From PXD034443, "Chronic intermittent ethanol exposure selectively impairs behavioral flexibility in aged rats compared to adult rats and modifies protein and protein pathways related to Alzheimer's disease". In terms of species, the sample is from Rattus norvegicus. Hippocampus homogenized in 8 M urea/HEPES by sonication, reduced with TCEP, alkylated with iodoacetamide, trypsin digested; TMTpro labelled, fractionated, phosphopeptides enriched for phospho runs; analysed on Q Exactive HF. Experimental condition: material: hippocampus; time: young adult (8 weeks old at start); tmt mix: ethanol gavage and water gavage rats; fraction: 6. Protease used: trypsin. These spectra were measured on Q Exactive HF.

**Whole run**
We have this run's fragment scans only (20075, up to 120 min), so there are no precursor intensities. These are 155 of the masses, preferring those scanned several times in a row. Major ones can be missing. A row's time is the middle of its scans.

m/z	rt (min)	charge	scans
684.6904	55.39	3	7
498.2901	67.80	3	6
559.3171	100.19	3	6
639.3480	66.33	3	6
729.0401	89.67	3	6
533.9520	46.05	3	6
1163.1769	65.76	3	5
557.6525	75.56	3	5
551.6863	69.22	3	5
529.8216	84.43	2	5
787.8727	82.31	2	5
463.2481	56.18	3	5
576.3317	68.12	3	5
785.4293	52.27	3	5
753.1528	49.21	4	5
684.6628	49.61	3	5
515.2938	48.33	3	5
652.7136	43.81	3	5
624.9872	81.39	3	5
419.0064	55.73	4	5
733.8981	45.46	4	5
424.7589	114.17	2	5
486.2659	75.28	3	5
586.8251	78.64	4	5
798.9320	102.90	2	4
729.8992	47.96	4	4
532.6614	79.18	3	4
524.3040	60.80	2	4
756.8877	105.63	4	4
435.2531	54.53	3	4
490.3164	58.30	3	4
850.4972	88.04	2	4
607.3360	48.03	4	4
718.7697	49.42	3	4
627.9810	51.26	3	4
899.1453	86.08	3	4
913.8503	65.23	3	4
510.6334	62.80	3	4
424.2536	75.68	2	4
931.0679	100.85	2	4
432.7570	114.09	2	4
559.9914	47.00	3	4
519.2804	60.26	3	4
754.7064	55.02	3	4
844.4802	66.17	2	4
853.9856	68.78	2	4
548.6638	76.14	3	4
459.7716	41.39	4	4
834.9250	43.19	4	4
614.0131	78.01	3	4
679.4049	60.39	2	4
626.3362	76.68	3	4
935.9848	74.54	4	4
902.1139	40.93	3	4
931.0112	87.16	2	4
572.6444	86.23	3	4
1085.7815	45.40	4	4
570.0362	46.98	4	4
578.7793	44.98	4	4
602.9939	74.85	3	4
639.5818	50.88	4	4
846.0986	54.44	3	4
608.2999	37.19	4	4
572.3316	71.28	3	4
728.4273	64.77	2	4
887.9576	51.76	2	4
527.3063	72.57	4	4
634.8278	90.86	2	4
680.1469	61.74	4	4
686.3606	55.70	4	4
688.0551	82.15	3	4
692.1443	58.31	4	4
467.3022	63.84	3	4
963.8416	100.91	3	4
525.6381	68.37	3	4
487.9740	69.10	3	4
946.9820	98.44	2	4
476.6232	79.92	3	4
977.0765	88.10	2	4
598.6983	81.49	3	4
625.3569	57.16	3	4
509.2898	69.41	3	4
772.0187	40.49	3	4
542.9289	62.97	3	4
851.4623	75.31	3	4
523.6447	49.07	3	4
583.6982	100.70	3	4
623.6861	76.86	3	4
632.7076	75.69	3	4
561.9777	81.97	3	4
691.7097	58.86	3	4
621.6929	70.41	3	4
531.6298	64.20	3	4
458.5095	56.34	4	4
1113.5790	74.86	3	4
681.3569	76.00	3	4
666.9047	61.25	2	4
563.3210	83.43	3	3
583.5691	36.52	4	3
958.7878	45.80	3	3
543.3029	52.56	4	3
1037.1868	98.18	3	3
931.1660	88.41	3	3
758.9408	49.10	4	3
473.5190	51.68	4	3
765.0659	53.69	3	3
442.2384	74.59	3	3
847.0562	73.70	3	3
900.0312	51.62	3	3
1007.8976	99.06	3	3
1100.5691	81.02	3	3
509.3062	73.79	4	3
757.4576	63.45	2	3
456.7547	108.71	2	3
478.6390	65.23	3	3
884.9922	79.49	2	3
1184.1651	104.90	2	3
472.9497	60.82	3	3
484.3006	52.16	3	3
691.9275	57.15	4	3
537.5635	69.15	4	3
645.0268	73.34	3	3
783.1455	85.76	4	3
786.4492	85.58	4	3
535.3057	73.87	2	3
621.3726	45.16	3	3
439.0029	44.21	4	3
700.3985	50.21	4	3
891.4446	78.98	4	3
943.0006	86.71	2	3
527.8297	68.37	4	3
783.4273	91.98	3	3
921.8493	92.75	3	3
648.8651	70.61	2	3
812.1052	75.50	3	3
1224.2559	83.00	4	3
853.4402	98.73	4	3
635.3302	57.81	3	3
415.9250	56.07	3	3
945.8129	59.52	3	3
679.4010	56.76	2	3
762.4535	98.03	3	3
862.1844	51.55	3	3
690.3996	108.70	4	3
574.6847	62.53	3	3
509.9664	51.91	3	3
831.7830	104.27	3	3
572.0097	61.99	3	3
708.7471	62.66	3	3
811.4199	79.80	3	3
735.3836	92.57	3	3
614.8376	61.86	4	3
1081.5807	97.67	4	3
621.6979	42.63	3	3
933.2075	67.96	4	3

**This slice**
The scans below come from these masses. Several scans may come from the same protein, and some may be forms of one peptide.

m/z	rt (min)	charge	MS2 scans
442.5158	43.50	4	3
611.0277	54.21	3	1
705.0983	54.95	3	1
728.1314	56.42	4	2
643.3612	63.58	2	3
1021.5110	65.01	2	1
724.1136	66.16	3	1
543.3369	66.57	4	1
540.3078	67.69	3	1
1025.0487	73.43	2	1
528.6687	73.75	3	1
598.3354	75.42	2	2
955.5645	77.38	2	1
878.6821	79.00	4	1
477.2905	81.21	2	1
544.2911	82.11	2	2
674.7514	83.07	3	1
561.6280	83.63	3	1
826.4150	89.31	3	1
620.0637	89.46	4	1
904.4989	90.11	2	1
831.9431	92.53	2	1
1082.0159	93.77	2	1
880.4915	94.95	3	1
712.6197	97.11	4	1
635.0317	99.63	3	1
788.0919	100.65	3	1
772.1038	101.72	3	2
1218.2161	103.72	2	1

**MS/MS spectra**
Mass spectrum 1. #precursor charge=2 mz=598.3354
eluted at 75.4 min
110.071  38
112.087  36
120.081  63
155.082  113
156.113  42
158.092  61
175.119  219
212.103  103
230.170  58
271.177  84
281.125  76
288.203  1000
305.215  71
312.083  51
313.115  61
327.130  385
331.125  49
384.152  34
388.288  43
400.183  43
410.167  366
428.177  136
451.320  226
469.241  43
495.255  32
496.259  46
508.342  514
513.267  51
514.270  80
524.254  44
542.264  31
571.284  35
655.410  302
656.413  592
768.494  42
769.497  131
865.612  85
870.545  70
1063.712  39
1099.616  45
Explained peaks: none made
Match: no peptide assigned

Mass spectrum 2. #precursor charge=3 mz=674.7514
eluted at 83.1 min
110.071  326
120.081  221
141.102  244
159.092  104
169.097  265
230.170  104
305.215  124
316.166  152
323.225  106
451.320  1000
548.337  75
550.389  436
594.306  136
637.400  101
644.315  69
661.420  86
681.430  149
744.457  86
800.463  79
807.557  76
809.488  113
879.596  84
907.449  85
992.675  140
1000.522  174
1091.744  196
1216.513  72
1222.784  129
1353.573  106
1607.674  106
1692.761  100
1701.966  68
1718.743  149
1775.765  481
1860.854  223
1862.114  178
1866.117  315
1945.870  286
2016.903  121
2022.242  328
Explained peaks:
ion	m/z
imm(W)	159.092
whole tag	305.215
y1	451.320
y2	637.400
y3	800.463
b3	879.596
b4	992.675
b5	1091.744
b6	1222.784
prec	2022.242
Match: (tmtpro)-K(tmtpro)AALVMYWK(tmtpro)
Confidence: 99%
Close rivals: nothing close
From: Wolframin ER transmembrane glycoprotein (Wfs1, E9PT53)

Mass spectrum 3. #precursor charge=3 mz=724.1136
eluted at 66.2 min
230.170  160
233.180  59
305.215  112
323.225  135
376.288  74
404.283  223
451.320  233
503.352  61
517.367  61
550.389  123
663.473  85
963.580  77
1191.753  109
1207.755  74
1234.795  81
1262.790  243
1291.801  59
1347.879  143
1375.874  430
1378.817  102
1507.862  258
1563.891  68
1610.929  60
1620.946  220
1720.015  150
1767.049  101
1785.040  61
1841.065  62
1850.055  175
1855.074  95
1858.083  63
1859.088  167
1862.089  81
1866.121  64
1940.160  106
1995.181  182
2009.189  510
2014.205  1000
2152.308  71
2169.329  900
Explained peaks:
ion	m/z
whole tag	305.215
a1	376.288
b1	404.283
y1	451.320
b2	517.367
y2	550.389
y3	663.473
y6	963.580
b5	1207.755
b7	1378.817
b8	1507.862
b9	1620.946
b10	1720.015
y10	1767.049
Match: (tmtpro)-VLK(tmtpro)EEGNELVK(tmtpro)
Confidence: 99%
Close rivals: nothing close
From: Mitochondrial import receptor subunit TOM34 (Tomm34, Q3KRD5)

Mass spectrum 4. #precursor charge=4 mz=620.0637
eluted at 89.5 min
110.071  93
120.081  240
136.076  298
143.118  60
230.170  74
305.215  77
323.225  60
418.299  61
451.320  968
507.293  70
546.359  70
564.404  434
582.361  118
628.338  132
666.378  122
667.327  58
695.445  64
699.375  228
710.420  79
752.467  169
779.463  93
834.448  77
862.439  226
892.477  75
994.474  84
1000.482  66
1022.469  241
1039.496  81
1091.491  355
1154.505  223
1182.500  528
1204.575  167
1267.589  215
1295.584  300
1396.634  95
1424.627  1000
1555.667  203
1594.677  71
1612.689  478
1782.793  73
Explained peaks:
ion	m/z
imm(H)	110.071
imm(Y)	136.076
whole tag	305.215
y1	451.320
y2	564.404
b3	628.338
y3	695.445
b4	699.375
y4	752.467
a5	834.448
b5	862.439
a6	994.474
b6	1022.469
a7	1154.505
b7	1182.500
a8	1267.589
b8	1295.584
a9	1396.634
b9	1424.627
b10	1555.667
b11-H2O	1594.677
b11	1612.689
b13	1782.793
Match: (tmtpro)-ADHAYC(cam)C(cam)IEMGLGMIK(tmtpro)
Confidence: 99%
Close rivals: nothing close
From: Adenylate cyclase type 9 (Adcy9, M0R5U4)

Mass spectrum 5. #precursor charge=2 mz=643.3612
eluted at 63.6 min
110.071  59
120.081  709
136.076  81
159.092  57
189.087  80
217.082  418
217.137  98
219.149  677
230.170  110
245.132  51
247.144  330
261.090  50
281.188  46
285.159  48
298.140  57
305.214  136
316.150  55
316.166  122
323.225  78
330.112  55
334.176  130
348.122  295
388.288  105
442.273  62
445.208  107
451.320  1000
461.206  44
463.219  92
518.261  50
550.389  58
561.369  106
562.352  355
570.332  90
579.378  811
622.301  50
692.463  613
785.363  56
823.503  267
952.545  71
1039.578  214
Explained peaks:
ion	m/z
imm(F)	120.081
int SE-CO	189.087
int SE	217.082
int ML-CO	217.137
a2	219.149
int ML	245.132
b2	247.144
int EM	261.090
int VSE-H2O	298.140
whole tag	305.214
int VSE	316.150
b3-H2O	316.166
int SEM-H2O	330.112
b3	334.176
int SEM	348.122
b4-H2O	445.208
y1	451.320
int SEML	461.206
b4	463.219
y2-H2O	561.369
y2-NH3	562.352
y2	579.378
y3	692.463
y4	823.503
y5	952.545
y6	1039.578
Match: FVSEMLQK(tmtpro)
Confidence: 99%
Close rivals: nothing close
From: Guanine deaminase (Gda, Q9WTT6)

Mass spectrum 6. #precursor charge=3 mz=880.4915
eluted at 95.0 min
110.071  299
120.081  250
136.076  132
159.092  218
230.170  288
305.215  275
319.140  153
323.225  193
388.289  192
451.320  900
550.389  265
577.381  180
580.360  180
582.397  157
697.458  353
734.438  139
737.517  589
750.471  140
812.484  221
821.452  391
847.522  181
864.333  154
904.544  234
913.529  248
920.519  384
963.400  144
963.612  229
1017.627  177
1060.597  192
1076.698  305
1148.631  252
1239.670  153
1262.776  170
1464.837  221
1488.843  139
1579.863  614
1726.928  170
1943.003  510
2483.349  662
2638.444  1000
Explained peaks:
ion	m/z
imm(F)	120.081
imm(W)	159.092
whole tag	305.215
y1	451.320
y2	550.389
y3	697.458
b1	737.517
y4	812.484
y5	913.529
b3	963.612
y6	1060.597
b4	1076.698
b5	1262.776
b7	1464.837
b8	1579.863
b9	1726.928
b11	1943.003
Match: (tmtpro)-K(tmtpro)PELWSDDFTDFVK(tmtpro)
Confidence: 99%
Close rivals: nothing close
From: Serine/threonine-protein kinase 3 (Stk3, O54748)

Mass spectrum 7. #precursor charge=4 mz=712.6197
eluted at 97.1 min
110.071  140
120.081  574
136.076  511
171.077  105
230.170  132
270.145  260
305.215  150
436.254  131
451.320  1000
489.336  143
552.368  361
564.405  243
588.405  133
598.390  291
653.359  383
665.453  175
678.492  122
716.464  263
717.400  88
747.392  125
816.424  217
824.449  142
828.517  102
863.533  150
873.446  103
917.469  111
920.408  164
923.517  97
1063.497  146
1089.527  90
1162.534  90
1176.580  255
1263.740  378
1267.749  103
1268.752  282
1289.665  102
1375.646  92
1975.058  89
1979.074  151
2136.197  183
Explained peaks:
ion	m/z
imm(F)	120.081
imm(Y)	136.076
whole tag	305.215
y1	451.320
y2	552.368
b3	653.359
y3	665.453
b4	816.424
y4	828.517
b5	917.469
b7	1089.527
b10	1375.646
Match: (tmtpro)-SFNYTGDSQAQELC(cam)LYLTK(tmtpro) via the M+1 peak
Confidence: 99%
Close rivals: nothing close
From: Gamma-tubulin complex component (Tubgcp2, A6HXD6)

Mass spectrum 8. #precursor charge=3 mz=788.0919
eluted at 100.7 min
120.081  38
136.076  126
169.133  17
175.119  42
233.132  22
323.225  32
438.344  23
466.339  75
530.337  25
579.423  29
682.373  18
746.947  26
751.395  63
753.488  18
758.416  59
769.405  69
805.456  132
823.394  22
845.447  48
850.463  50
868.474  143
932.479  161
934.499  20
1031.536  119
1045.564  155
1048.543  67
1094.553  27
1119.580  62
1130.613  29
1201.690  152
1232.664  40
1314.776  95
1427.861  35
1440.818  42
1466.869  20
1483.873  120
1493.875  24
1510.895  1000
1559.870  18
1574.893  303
Explained peaks:
ion	m/z
imm(F)	120.081
imm(Y)	136.076
y1	175.119
b3	682.373
b4-H2O	751.395
b4	769.405
y7	805.456
b5-H2O	850.463
b5	868.474
y8	934.499
b6	1031.536
y9	1048.543
y10	1119.580
b7	1130.613
y11	1232.664
Match: (tmtpro)-FTESVYVLANEPSVALYR
Confidence: 99%
Close rivals: nothing close
From: Similar to Myocyte-specific enhancer factor 2B, isoform CRA_b (Borcs8, A6KA83)

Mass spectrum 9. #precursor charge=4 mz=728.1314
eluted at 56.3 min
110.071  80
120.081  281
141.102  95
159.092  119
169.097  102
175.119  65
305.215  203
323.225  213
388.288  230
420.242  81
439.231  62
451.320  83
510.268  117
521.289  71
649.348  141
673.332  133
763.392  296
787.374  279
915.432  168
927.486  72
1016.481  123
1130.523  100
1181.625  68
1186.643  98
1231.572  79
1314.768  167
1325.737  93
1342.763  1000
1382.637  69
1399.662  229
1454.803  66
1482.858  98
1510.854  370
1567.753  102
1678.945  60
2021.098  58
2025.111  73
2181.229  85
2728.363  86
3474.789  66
Explained peaks:
ion	m/z
imm(F)	120.081
int PA-CO	141.102
int PA	169.097
y1	175.119
whole tag	305.215
b1	420.242
y3	439.231
y4	510.268
b2	521.289
b3	649.348
y5	673.332
b4	763.392
y6	787.374
y7	915.432
y8	1016.481
y9	1130.523
y10	1231.572
a6	1314.768
b6-NH3	1325.737
b6	1342.763
y12-NH3	1382.637
y12	1399.662
a8	1482.858
b8	1510.854
y14	1567.753
b10	1678.945
Match: (tmtpro)-N(deam)TQNFK(tmtpro)PAPATNTQNYATYR
Confidence: 99%
Close rivals: nothing close
From: Glutamate receptor 3 (Gria3, P19492)

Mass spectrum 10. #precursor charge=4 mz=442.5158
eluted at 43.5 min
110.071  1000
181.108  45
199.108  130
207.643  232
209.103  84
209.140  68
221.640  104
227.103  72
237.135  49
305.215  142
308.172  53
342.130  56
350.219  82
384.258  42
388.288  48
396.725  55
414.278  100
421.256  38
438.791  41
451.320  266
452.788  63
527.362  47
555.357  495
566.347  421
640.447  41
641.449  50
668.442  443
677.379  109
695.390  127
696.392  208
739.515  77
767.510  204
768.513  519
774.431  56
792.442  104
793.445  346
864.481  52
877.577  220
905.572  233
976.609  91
Explained peaks:
ion	m/z
imm(H)	110.071
int HA-CO	181.108
int PE-CO	199.108
int HA	209.103
int VH-CO	209.140
b1++	221.640
int PE	227.103
int VH	237.135
whole tag	305.215
int VHA	308.172
int PED	342.130
int LVH	350.219
b4++	384.258
y4++	396.725
a1	414.278
int LVHA	421.256
y1	451.320
b5++	452.788
a2	527.362
b2	555.357
y2	566.347
a3	640.447
b3	668.442
y3-H2O	677.379
y3	695.390
a4	739.515
b4	767.510
y4-H2O	774.431
y4	792.442
Match: (tmtpro)-HLLVHAPEDK(tmtpro)
Confidence: 99%
Close rivals: nothing close
From: ATP-citrate synthase (Acly, P16638)

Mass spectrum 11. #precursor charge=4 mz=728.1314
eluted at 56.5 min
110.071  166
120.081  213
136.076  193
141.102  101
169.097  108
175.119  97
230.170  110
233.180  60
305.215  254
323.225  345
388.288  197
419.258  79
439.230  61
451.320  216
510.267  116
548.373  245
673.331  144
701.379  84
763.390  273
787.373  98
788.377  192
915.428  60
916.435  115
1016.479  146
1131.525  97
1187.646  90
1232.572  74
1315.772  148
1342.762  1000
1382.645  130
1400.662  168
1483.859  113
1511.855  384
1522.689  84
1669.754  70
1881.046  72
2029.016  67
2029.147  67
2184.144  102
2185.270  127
Same precursor as scan 9 and at about the same time. A modification may sit on another residue here, which would move the fragments between the two sites. Shared peaks include that scan's b6, y1, y3, y4, y5, y6, y7 and y8.
Explained peaks:
ion	m/z
imm(F)	120.081
imm(Y)	136.076
int PA-CO	141.102
int PA	169.097
y1	175.119
whole tag	305.215
b1	419.258
y3	439.230
y4	510.267
y5	673.331
b4	763.390
y6	787.373
y7	915.428
y8	1016.479
b6	1342.762
y12-NH3	1382.645
Match: (tmtpro)-NTQN(deam)FK(tmtpro)PAPATNTQNYATYR
Confidence: 80%
Close rivals: (tmtpro)-NTQNFK(tmtpro)PAPATN(deam)TQNYATYR (10%); (tmtpro)-NTQ(deam)NFK(tmtpro)PAPATNTQNYATYR (5%)
From: Glutamate receptor 3 (Gria3, P19492)

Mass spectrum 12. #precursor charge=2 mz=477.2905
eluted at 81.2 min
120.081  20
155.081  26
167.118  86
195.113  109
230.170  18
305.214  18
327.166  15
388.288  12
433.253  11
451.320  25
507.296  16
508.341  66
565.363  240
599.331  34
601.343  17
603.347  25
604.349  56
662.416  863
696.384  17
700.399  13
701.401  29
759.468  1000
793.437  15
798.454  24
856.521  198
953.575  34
Explained peaks: none made
Match: no confident match

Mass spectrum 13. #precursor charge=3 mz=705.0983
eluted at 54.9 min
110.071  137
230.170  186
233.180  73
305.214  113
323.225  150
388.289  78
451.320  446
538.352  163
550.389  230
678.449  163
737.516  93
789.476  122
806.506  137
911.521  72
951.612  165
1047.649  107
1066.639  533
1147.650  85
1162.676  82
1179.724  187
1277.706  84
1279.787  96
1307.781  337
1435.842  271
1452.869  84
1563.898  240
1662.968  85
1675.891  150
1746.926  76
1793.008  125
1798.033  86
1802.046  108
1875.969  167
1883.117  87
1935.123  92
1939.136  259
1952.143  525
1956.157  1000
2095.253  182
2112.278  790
Explained peaks:
ion	m/z
whole tag	305.214
y1	451.320
y2	550.389
y3	678.449
b1	737.516
y4-NH3	789.476
y4	806.506
b3	951.612
y6	1047.649
b4	1066.639
y7	1162.676
b5	1179.724
y8	1277.706
a6	1279.787
b6	1307.781
b7	1435.842
b8	1563.898
b9	1662.968
Match: (tmtpro)-K(tmtpro)VDDLQQQVK(tmtpro)
Confidence: 99%
Close rivals: nothing close
From: Golgin subfamily A member 5 (Golga5, Q3ZU82)

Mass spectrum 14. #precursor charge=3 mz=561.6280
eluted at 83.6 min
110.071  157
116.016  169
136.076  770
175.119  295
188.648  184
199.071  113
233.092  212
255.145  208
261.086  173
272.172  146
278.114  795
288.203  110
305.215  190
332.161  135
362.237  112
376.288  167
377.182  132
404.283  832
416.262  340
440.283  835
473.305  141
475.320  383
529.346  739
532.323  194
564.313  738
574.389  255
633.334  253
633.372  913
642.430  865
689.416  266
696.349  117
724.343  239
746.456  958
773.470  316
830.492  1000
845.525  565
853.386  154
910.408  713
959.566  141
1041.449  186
Explained peaks:
ion	m/z
y1	175.119
y2	288.203
whole tag	305.215
a1	376.288
b1	404.283
y3	416.262
y4	529.346
b2	564.313
y5	642.430
a3	696.349
b3	724.343
y6	773.470
y7	830.492
b4	853.386
b5	910.408
b6	1041.449
Match: (tmtpro)-VC(cam)C(cam)EGMLIQLR
Confidence: 99%
Close rivals: nothing close
From: PAT complex subunit CCDC47 (Ccdc47, Q5U2X6)

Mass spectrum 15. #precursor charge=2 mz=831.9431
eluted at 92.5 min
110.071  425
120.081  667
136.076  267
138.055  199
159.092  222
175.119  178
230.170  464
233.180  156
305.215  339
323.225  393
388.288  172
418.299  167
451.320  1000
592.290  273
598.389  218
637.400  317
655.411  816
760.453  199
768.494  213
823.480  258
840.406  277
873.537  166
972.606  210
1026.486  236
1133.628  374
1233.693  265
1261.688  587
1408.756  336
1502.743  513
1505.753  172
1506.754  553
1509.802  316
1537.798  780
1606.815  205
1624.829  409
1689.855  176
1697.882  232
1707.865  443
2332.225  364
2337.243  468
Explained peaks:
ion	m/z
imm(F)	120.081
imm(W)	159.092
whole tag	305.215
y1	451.320
b3	592.290
y2	637.400
y3	823.480
b5	840.406
b6	1026.486
Match: (tmtpro)-GDDFTWWK(tmtpro)
Confidence: 99%
Close rivals: nothing close
From: AFG3 (ATPase family gene 3)-like 1 (Afg3l1, A0A8I6GMC1)

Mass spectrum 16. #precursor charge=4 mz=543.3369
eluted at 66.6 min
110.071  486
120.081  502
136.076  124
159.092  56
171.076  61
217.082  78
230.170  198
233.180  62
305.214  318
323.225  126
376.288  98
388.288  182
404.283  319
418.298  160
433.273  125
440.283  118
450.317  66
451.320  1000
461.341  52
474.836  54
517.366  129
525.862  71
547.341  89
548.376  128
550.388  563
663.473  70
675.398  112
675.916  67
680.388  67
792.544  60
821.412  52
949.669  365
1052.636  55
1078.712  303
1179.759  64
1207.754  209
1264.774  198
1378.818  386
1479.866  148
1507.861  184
The same neutral mass as scan 3, at another charge and at about the same time. Recurring here: that scan's b1, b2, b5, b7, b8, y1, y2 and y3.
Explained peaks:
ion	m/z
whole tag	305.214
a1	376.288
b1	404.283
y1	451.320
b2	517.366
y2	550.388
y3	663.473
b3	949.669
b4	1078.712
a5	1179.759
b5	1207.754
b6	1264.774
b7	1378.818
a8	1479.866
b8	1507.861
Match: (tmtpro)-VLK(tmtpro)EEGNELVK(tmtpro)
Confidence: 99%
Close rivals: nothing close
From: Mitochondrial import receptor subunit TOM34 (Tomm34, Q3KRD5)

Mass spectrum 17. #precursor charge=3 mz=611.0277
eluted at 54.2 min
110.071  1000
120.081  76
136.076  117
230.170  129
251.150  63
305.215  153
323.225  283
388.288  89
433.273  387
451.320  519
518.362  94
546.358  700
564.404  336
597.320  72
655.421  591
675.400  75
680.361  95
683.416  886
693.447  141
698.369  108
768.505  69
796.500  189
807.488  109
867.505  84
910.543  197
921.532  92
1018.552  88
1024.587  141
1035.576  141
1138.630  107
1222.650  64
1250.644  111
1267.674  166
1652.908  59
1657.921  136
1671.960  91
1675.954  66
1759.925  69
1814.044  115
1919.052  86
Explained peaks:
ion	m/z
imm(H)	110.071
int LH	251.150
whole tag	305.215
b1	433.273
y1	451.320
a2	518.362
b2	546.358
y2	564.404
a3	655.421
b3	683.416
y3	693.447
a4	768.505
b4	796.500
y4	807.488
b5	910.543
y5	921.532
y6-NH3	1018.552
b6	1024.587
y6	1035.576
b7	1138.630
b8-NH3	1250.644
b8	1267.674
Match: (tmtpro)-QLHLNNNELK(tmtpro)
Confidence: 99%
Close rivals: nothing close
From: SLIT and NTRK-like family, member 4 (Slitrk4, A0A8I6AET5)

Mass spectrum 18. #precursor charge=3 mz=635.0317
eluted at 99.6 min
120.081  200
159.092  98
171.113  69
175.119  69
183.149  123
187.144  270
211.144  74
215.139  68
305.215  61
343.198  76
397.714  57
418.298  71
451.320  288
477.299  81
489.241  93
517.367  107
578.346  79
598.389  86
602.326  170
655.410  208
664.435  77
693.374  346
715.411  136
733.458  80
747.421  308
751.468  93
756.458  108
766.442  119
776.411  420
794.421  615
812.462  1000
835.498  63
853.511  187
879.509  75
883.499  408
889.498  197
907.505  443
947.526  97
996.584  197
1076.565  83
Explained peaks:
ion	m/z
y1	175.119
int PL-CO	183.149
int TL-CO	187.144
int PL	211.144
int TL	215.139
whole tag	305.215
b2	477.299
y5	489.241
b3	578.346
y6	602.326
b4	693.374
y7	715.411
b5-H2O	776.411
b5	794.421
y8	812.462
a6	879.509
y9	883.499
b6-H2O	889.498
b6	907.505
y10	996.584
Match: (tmtpro)-TATDTLIAPLLDAGAR
Confidence: 99%
Close rivals: nothing close
From: Pannexin-2 (Panx2, P60571)

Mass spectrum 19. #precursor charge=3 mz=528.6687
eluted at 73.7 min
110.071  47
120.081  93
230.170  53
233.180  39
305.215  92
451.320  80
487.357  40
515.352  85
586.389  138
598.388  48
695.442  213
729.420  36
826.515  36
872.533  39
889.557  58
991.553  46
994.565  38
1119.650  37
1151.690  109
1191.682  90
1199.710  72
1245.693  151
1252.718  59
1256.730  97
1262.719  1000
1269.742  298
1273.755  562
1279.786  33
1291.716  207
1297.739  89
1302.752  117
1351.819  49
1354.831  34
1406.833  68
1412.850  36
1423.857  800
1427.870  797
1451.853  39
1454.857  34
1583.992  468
Explained peaks:
ion	m/z
imm(F)	120.081
whole tag	305.215
y1	451.320
a2	487.357
b2	515.352
b3	586.389
y2	598.388
y3	695.442
b5-NH3	872.533
b5	889.557
prec	1583.992
Match: (tmtpro)-PIAFRPFK(tmtpro)
Confidence: 85%
Close rivals: nothing close
From: Adenylate cyclase type 9 (Adcy9, M0R5U4)

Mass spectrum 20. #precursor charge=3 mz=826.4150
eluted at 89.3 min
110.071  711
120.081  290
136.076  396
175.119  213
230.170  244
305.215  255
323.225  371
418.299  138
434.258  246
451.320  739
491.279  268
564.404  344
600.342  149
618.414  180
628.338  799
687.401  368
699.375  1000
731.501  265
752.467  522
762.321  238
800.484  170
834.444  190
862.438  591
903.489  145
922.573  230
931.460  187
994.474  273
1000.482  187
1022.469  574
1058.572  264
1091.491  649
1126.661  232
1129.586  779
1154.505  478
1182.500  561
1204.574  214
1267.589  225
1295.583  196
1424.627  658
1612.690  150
Same neutral mass as scan 4, at another charge and at about the same time. Recurring here: scan 4's b6, b7, b8, b9, b11, y1, y2 and y4.
Explained peaks:
ion	m/z
imm(H)	110.071
imm(Y)	136.076
whole tag	305.215
y1	451.320
b2	491.279
y2	564.404
a3	600.342
b3	628.338
b4	699.375
y4	752.467
a5	834.444
b5	862.438
y6	922.573
a6	994.474
b6	1022.469
a7	1154.505
b7	1182.500
a8	1267.589
b8	1295.583
b9	1424.627
b11	1612.690
Match: (tmtpro)-ADHAYC(cam)C(cam)IEMGLGMIK(tmtpro)
Confidence: 99%
Close rivals: nothing close
From: Adenylate cyclase type 9 (Adcy9, M0R5U4)

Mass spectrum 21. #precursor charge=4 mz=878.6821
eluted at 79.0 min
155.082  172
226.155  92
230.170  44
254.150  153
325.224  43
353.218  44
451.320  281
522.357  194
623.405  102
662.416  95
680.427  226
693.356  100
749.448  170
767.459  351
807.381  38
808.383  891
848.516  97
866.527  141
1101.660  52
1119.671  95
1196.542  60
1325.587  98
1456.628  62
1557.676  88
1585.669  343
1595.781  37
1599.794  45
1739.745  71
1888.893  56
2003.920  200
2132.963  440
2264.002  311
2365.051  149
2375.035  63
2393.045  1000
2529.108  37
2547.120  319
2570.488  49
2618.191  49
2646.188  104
Explained peaks:
ion	m/z
int PG	155.082
int PGV	254.150
int PGVV	353.218
y1	451.320
y2	522.357
y3	623.405
y4-H2O	662.416
y4	680.427
b3	693.356
y5-H2O	749.448
y5	767.459
b4	808.383
y6-H2O	848.516
y6	866.527
y9-H2O	1101.660
y9	1119.671
b13	1888.893
b14	2003.920
b15	2132.963
b16	2264.002
a17	2365.051
b17-H2O	2375.035
b17	2393.045
b19-H2O	2529.108
b19	2547.120
a20	2618.191
b20	2646.188
Match: (tmtpro)-C(cam)LDDPPTEIREEEDEMEPGVVSGTAK(tmtpro)
Confidence: 99%
Close rivals: nothing close
From: Phosphatidylinositol 4-kinase beta (Pi4kb, O08561)

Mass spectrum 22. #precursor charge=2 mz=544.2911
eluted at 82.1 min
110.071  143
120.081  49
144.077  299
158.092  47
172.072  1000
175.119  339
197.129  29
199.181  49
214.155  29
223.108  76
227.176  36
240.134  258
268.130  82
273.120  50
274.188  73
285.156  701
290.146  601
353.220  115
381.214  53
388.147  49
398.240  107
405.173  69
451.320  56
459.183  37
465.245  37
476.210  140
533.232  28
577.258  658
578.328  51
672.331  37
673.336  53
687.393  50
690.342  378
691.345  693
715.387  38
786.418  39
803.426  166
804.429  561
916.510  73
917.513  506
Explained peaks: none made
Match: unidentified

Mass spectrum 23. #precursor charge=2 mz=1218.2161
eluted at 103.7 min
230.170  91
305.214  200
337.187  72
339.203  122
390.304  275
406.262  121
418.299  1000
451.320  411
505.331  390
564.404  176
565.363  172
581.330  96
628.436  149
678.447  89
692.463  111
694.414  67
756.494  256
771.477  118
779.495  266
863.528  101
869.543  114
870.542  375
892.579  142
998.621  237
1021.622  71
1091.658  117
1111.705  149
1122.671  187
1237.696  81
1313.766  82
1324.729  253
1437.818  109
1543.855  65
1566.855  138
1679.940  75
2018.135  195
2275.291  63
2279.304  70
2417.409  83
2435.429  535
Explained peaks:
ion	m/z
whole tag	305.214
int PLQ	339.203
a1	390.304
b1	418.299
y1	451.320
y2	564.404
int PLQIE	581.330
b3	628.436
y3	692.463
int PLQIEI	694.414
b4	756.494
y4	779.495
y5	892.579
b6	998.621
y6	1021.622
b7	1111.705
y7	1122.671
y8	1237.696
b9	1313.766
y9	1324.729
y10	1437.818
b11	1543.855
y11	1566.855
y12	1679.940
y15	2018.135
prec	2435.429
Match: (tmtpro)-LPLQIEISDTELSQIK(tmtpro)
Confidence: 99%
Close rivals: nothing close
From: Transmembrane protein 132B (Tmem132b, A0A0G2K3D9)

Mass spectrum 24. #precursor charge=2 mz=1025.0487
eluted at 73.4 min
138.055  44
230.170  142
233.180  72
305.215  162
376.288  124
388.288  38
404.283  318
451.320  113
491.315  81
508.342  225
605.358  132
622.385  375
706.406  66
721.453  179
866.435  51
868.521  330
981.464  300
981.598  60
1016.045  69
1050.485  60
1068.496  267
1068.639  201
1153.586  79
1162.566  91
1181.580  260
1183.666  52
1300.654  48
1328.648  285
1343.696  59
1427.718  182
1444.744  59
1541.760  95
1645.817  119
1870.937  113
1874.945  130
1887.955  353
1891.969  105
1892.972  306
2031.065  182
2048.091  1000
Explained peaks:
ion	m/z
whole tag	305.215
a1	376.288
b1	404.283
y1	451.320
b2	491.315
y2	508.342
b3	605.358
y3	622.385
b4	706.406
y4	721.453
b5	866.435
y5	868.521
b6	981.464
y6	981.598
prec-H2O++	1016.045
b7-H2O	1050.485
b7	1068.496
y7	1068.639
a8	1153.586
b8	1181.580
y8	1183.666
a9	1300.654
b9	1328.648
y9	1343.696
b10	1427.718
y10	1444.744
b11	1541.760
y12	1645.817
Match: (tmtpro)-VSNTC(cam)DSIFVNGK(tmtpro)
Confidence: 99%
Close rivals: nothing close
From: Transmembrane protein 132B (Tmem132b, A0A0G2K3D9)

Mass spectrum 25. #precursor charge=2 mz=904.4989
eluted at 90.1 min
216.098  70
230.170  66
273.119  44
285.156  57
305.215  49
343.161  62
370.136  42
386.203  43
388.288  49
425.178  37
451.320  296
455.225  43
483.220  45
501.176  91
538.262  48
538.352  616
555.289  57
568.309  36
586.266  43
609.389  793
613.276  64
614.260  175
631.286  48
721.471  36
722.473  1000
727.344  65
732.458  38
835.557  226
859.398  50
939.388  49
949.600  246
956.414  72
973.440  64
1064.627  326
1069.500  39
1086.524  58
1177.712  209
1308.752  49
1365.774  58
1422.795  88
Explained peaks:
ion	m/z
int NT	216.098
int GNT	273.119
b3	285.156
whole tag	305.215
int LDN	343.161
b4	386.203
y1	451.320
b6-NH3	483.220
y2	538.352
y3	609.389
b7-H2O	613.276
b7-NH3	614.260
b7	631.286
y4	722.473
b8-NH3	727.344
y5	835.557
b9	859.398
y6	949.600
b10-NH3	956.414
b10	973.440
y7	1064.627
b11-NH3	1069.500
b11	1086.524
y8	1177.712
y9	1308.752
y10	1365.774
y11	1422.795
Match: IGNTGGMLDNILASK(tmtpro)
Confidence: 99%
Close rivals: nothing close
From: ATP-citrate synthase (Acly, P16638)

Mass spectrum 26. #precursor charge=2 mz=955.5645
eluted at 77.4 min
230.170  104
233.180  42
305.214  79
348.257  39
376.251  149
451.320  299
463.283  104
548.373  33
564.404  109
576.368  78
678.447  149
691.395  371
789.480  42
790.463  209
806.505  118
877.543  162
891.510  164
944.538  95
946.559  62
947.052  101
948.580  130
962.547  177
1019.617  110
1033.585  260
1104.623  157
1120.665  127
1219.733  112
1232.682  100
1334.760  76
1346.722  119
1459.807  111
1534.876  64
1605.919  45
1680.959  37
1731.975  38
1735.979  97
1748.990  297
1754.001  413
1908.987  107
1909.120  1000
Explained peaks:
ion	m/z
whole tag	305.214
a1	348.257
b1	376.251
y1	451.320
b2	463.283
a3	548.373
y2	564.404
b3	576.368
y3	678.447
b4	691.395
y4-NH3	789.480
b5	790.463
y4	806.505
y5	877.543
b6	891.510
b7-H2O	944.538
prec-H2O++	946.559
prec-NH3++	947.052
y6	948.580
b7	962.547
y7	1019.617
b8	1033.585
b9	1104.623
y8	1120.665
y9	1219.733
b10	1232.682
y10	1334.760
b11	1346.722
b12	1459.807
y12	1534.876
Match: (tmtpro)-ASIDVTAAAQNIK(tmtpro)
Confidence: 99%
Close rivals: nothing close
From: Integrin subunit alpha 6 (Itga6, A0ABK0LL92)

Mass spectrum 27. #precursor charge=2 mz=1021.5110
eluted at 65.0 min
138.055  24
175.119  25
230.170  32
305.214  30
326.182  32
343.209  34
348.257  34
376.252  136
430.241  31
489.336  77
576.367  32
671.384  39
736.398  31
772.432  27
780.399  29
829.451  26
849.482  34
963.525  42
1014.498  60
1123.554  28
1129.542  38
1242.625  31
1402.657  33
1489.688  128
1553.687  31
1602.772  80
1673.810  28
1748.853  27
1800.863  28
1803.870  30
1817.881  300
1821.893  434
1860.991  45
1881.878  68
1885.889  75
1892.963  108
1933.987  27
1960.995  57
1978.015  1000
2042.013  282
Explained peaks:
ion	m/z
y1	175.119
whole tag	305.214
y3-NH3	326.182
y3	343.209
a1	348.257
b1	376.252
y4	430.241
b2	489.336
b3	576.367
y6	671.384
b4	736.398
y7	772.432
b5	849.482
b6	963.525
b7	1123.554
y10-CH4SO	1129.542
y11-CH4SO	1242.625
y12-CH4SO	1402.657
y13-CH4SO	1489.688
y13	1553.687
y14-CH4SO	1602.772
prec	2042.013
Match: (tmtpro)-AISC(cam)LNC(cam)M(ox)TQLSPAR
Confidence: 99%
Close rivals: nothing close
From: Wolframin ER transmembrane glycoprotein (Wfs1, E9PT53)

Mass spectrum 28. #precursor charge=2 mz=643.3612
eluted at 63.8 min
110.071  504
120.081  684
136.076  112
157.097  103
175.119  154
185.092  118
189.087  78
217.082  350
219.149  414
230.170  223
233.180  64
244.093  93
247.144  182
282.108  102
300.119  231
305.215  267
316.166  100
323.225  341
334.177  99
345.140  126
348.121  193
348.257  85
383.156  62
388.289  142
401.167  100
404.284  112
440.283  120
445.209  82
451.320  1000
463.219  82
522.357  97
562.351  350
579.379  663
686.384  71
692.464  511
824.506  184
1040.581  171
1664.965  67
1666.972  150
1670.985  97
The same precursor as scan 5 and at about the same time. Shared peaks include that scan's b2, b3, b4, y1, y2 and y3.
Explained peaks:
ion	m/z
imm(F)	120.081
int SE-CO	189.087
int SE	217.082
a2	219.149
b2	247.144
whole tag	305.215
b3-H2O	316.166
b3	334.177
int SEM	348.121
b4-H2O	445.209
y1	451.320
b4	463.219
y2-NH3	562.351
y2	579.379
y3	692.464
Match: FVSEMLQK(tmtpro)
Confidence: 99%
Close rivals: nothing close
From: Guanine deaminase (Gda, Q9WTT6)

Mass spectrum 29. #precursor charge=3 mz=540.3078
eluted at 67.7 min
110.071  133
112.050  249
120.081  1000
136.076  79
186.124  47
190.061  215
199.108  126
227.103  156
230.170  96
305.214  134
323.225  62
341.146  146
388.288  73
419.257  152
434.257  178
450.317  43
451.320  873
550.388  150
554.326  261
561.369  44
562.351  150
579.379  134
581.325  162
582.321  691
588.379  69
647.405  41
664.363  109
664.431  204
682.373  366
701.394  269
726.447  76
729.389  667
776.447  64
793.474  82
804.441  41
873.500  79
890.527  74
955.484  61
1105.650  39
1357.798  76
Explained peaks:
ion	m/z
imm(F)	120.081
imm(Y)	136.076
int PE-CO	199.108
int PE	227.103
whole tag	305.214
int PEN	341.146
b2	419.257
y1	451.320
y2	550.388
a3	554.326
b3	582.321
y3-NH3	647.405
y3	664.431
a4	701.394
b4	729.389
y4-NH3	776.447
y4	793.474
y5-NH3	873.500
y5	890.527
b6	955.484
Match: (tmtpro)-GGYFPENVK(tmtpro)
Confidence: 99%
Close rivals: nothing close
From: Protein flightless-1 homolog (Flii, Q5RKI5)

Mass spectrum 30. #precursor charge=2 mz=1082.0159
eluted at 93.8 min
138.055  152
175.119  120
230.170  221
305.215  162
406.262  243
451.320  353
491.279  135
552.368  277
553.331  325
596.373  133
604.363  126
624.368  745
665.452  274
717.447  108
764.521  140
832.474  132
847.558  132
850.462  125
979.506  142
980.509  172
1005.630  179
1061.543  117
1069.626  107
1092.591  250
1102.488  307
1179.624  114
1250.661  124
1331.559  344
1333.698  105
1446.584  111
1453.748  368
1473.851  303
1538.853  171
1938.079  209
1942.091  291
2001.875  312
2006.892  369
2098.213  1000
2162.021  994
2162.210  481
Explained peaks:
ion	m/z
y1	175.119
whole tag	305.215
b2	491.279
b3	604.363
b4	717.447
b5	832.474
b7	1061.543
y8	1102.488
y10	1331.559
y11	1446.584
Match: (tmtpro)-GEIIDNDMEDEFYLR
Confidence: 90%
Close rivals: nothing close
From: Beta-catenin-like protein 1 (Ctnnbl1, Q4V8K2)
Further peaks fit a co-eluting peptide: (tmtpro)-TFAPEEISAM(ox)VLTK(tmtpro) (2+), giving y1 451.320, y2 552.368, b2 553.331, b3 624.368, y3 665.452, y4 764.521, b5 850.462, b6 979.506, y7 1069.626, b7 1092.591, b8 1179.624, b9 1250.661

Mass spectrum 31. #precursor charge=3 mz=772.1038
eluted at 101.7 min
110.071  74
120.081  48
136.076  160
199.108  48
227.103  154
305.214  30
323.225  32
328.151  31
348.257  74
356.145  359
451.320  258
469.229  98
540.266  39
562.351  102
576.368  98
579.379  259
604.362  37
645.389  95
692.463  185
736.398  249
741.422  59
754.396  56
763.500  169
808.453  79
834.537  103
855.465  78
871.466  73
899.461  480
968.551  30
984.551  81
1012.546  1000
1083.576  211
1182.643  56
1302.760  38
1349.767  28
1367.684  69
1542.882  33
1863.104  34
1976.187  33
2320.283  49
Explained peaks:
ion	m/z
imm(Y)	136.076
int PE-CO	199.108
int PE	227.103
whole tag	305.214
int PEE	356.145
y1	451.320
int LPEE	469.229
int PEELA	540.266
y2-NH3	562.351
b3	576.368
y2	579.379
y3	692.463
b4	736.398
y4	763.500
y5	834.537
a5	871.466
b5	899.461
a6	984.551
b6	1012.546
y9	1302.760
b9	1367.684
Match: (tmtpro)-TGLC(cam)YLPEELAALQK(tmtpro)
Confidence: 99%
Close rivals: nothing close
From: Protein flightless-1 homolog (Flii, Q5RKI5)

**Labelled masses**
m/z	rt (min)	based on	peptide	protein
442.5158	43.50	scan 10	(tmtpro)-HLLVHAPEDK(tmtpro)	Acly
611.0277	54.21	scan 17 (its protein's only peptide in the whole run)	(tmtpro)-QLHLNNNELK(tmtpro)	Slitrk4 (rests on one peptide)
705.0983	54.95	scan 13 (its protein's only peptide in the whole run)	(tmtpro)-K(tmtpro)VDDLQQQVK(tmtpro)	Golga5 (rests on one peptide)
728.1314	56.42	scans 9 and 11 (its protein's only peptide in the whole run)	(tmtpro)-N(deam)TQNFK(tmtpro)PAPATNTQNYATYR	Gria3 (rests on one peptide)
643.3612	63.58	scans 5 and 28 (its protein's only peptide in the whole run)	FVSEMLQK(tmtpro)	Gda (rests on one peptide)
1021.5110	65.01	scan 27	(tmtpro)-AISC(cam)LNC(cam)M(ox)TQLSPAR	Wfs1
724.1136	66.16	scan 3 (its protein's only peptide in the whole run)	(tmtpro)-VLK(tmtpro)EEGNELVK(tmtpro)	Tomm34 (rests on one peptide)
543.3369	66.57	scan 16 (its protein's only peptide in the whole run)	(tmtpro)-VLK(tmtpro)EEGNELVK(tmtpro)	Tomm34 (rests on one peptide)
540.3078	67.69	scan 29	(tmtpro)-GGYFPENVK(tmtpro)	Flii
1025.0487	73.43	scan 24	(tmtpro)-VSNTC(cam)DSIFVNGK(tmtpro)	Tmem132b
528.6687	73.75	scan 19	(tmtpro)-PIAFRPFK(tmtpro)	Adcy9
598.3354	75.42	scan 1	unknown	-
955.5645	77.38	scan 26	(tmtpro)-ASIDVTAAAQNIK(tmtpro)	Itga6
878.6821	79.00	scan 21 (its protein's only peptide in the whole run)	(tmtpro)-C(cam)LDDPPTEIREEEDEMEPGVVSGTAK(tmtpro)	Pi4kb (rests on one peptide)
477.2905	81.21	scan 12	unknown	-
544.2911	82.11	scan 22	unknown	-
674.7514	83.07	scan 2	(tmtpro)-K(tmtpro)AALVMYWK(tmtpro)	Wfs1
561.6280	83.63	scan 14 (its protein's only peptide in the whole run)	(tmtpro)-VC(cam)C(cam)EGMLIQLR	Ccdc47 (rests on one peptide)
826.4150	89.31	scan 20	(tmtpro)-ADHAYC(cam)C(cam)IEMGLGMIK(tmtpro)	Adcy9
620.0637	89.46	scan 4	(tmtpro)-ADHAYC(cam)C(cam)IEMGLGMIK(tmtpro)	Adcy9
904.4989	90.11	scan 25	IGNTGGMLDNILASK(tmtpro)	Acly
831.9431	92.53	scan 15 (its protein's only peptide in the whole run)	(tmtpro)-GDDFTWWK(tmtpro)	Afg3l1 (rests on one peptide)
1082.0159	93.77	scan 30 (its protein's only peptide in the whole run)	(tmtpro)-GEIIDNDMEDEFYLR	Ctnnbl1 (rests on one peptide)
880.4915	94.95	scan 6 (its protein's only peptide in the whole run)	(tmtpro)-K(tmtpro)PELWSDDFTDFVK(tmtpro)	Stk3 (rests on one peptide)
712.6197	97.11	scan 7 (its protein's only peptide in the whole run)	(tmtpro)-SFNYTGDSQAQELC(cam)LYLTK(tmtpro) via the M+1 peak	Tubgcp2 (rests on one peptide)
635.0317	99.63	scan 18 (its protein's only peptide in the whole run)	(tmtpro)-TATDTLIAPLLDAGAR	Panx2 (rests on one peptide)
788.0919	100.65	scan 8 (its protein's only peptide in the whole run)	(tmtpro)-FTESVYVLANEPSVALYR	Borcs8 (rests on one peptide)
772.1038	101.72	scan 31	(tmtpro)-TGLC(cam)YLPEELAALQK(tmtpro)	Flii
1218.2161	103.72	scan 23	(tmtpro)-LPLQIEISDTELSQIK(tmtpro)	Tmem132b

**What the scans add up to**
- Scans 2 and 27: 2 peptides of Wolframin ER transmembrane glycoprotein (Wfs1, E9PT53). These scans cover residues 232-240 and 897-911 of its 943 residues.
- Scans 4, 19 and 20: 2 peptides of Adenylate cyclase type 9 (Adcy9, M0R5U4). These scans cover residues 379-386 and 456-471 of its 1373 residues.
- Scans 10 and 25: 2 peptides of ATP-citrate synthase (Acly, P16638). These scans cover residues 168-177 and 635-649 of its 1100 residues.
- Scans 23 and 24: 2 peptides of Transmembrane protein 132B (Tmem132b, A0A0G2K3D9). These scans cover residues 478-490 and 520-535 of its 1078 residues.
- Scans 29 and 31: 2 peptides of Protein flightless-1 homolog (Flii, Q5RKI5). These scans cover residues 22-30 and 43-57 of its 1270 residues.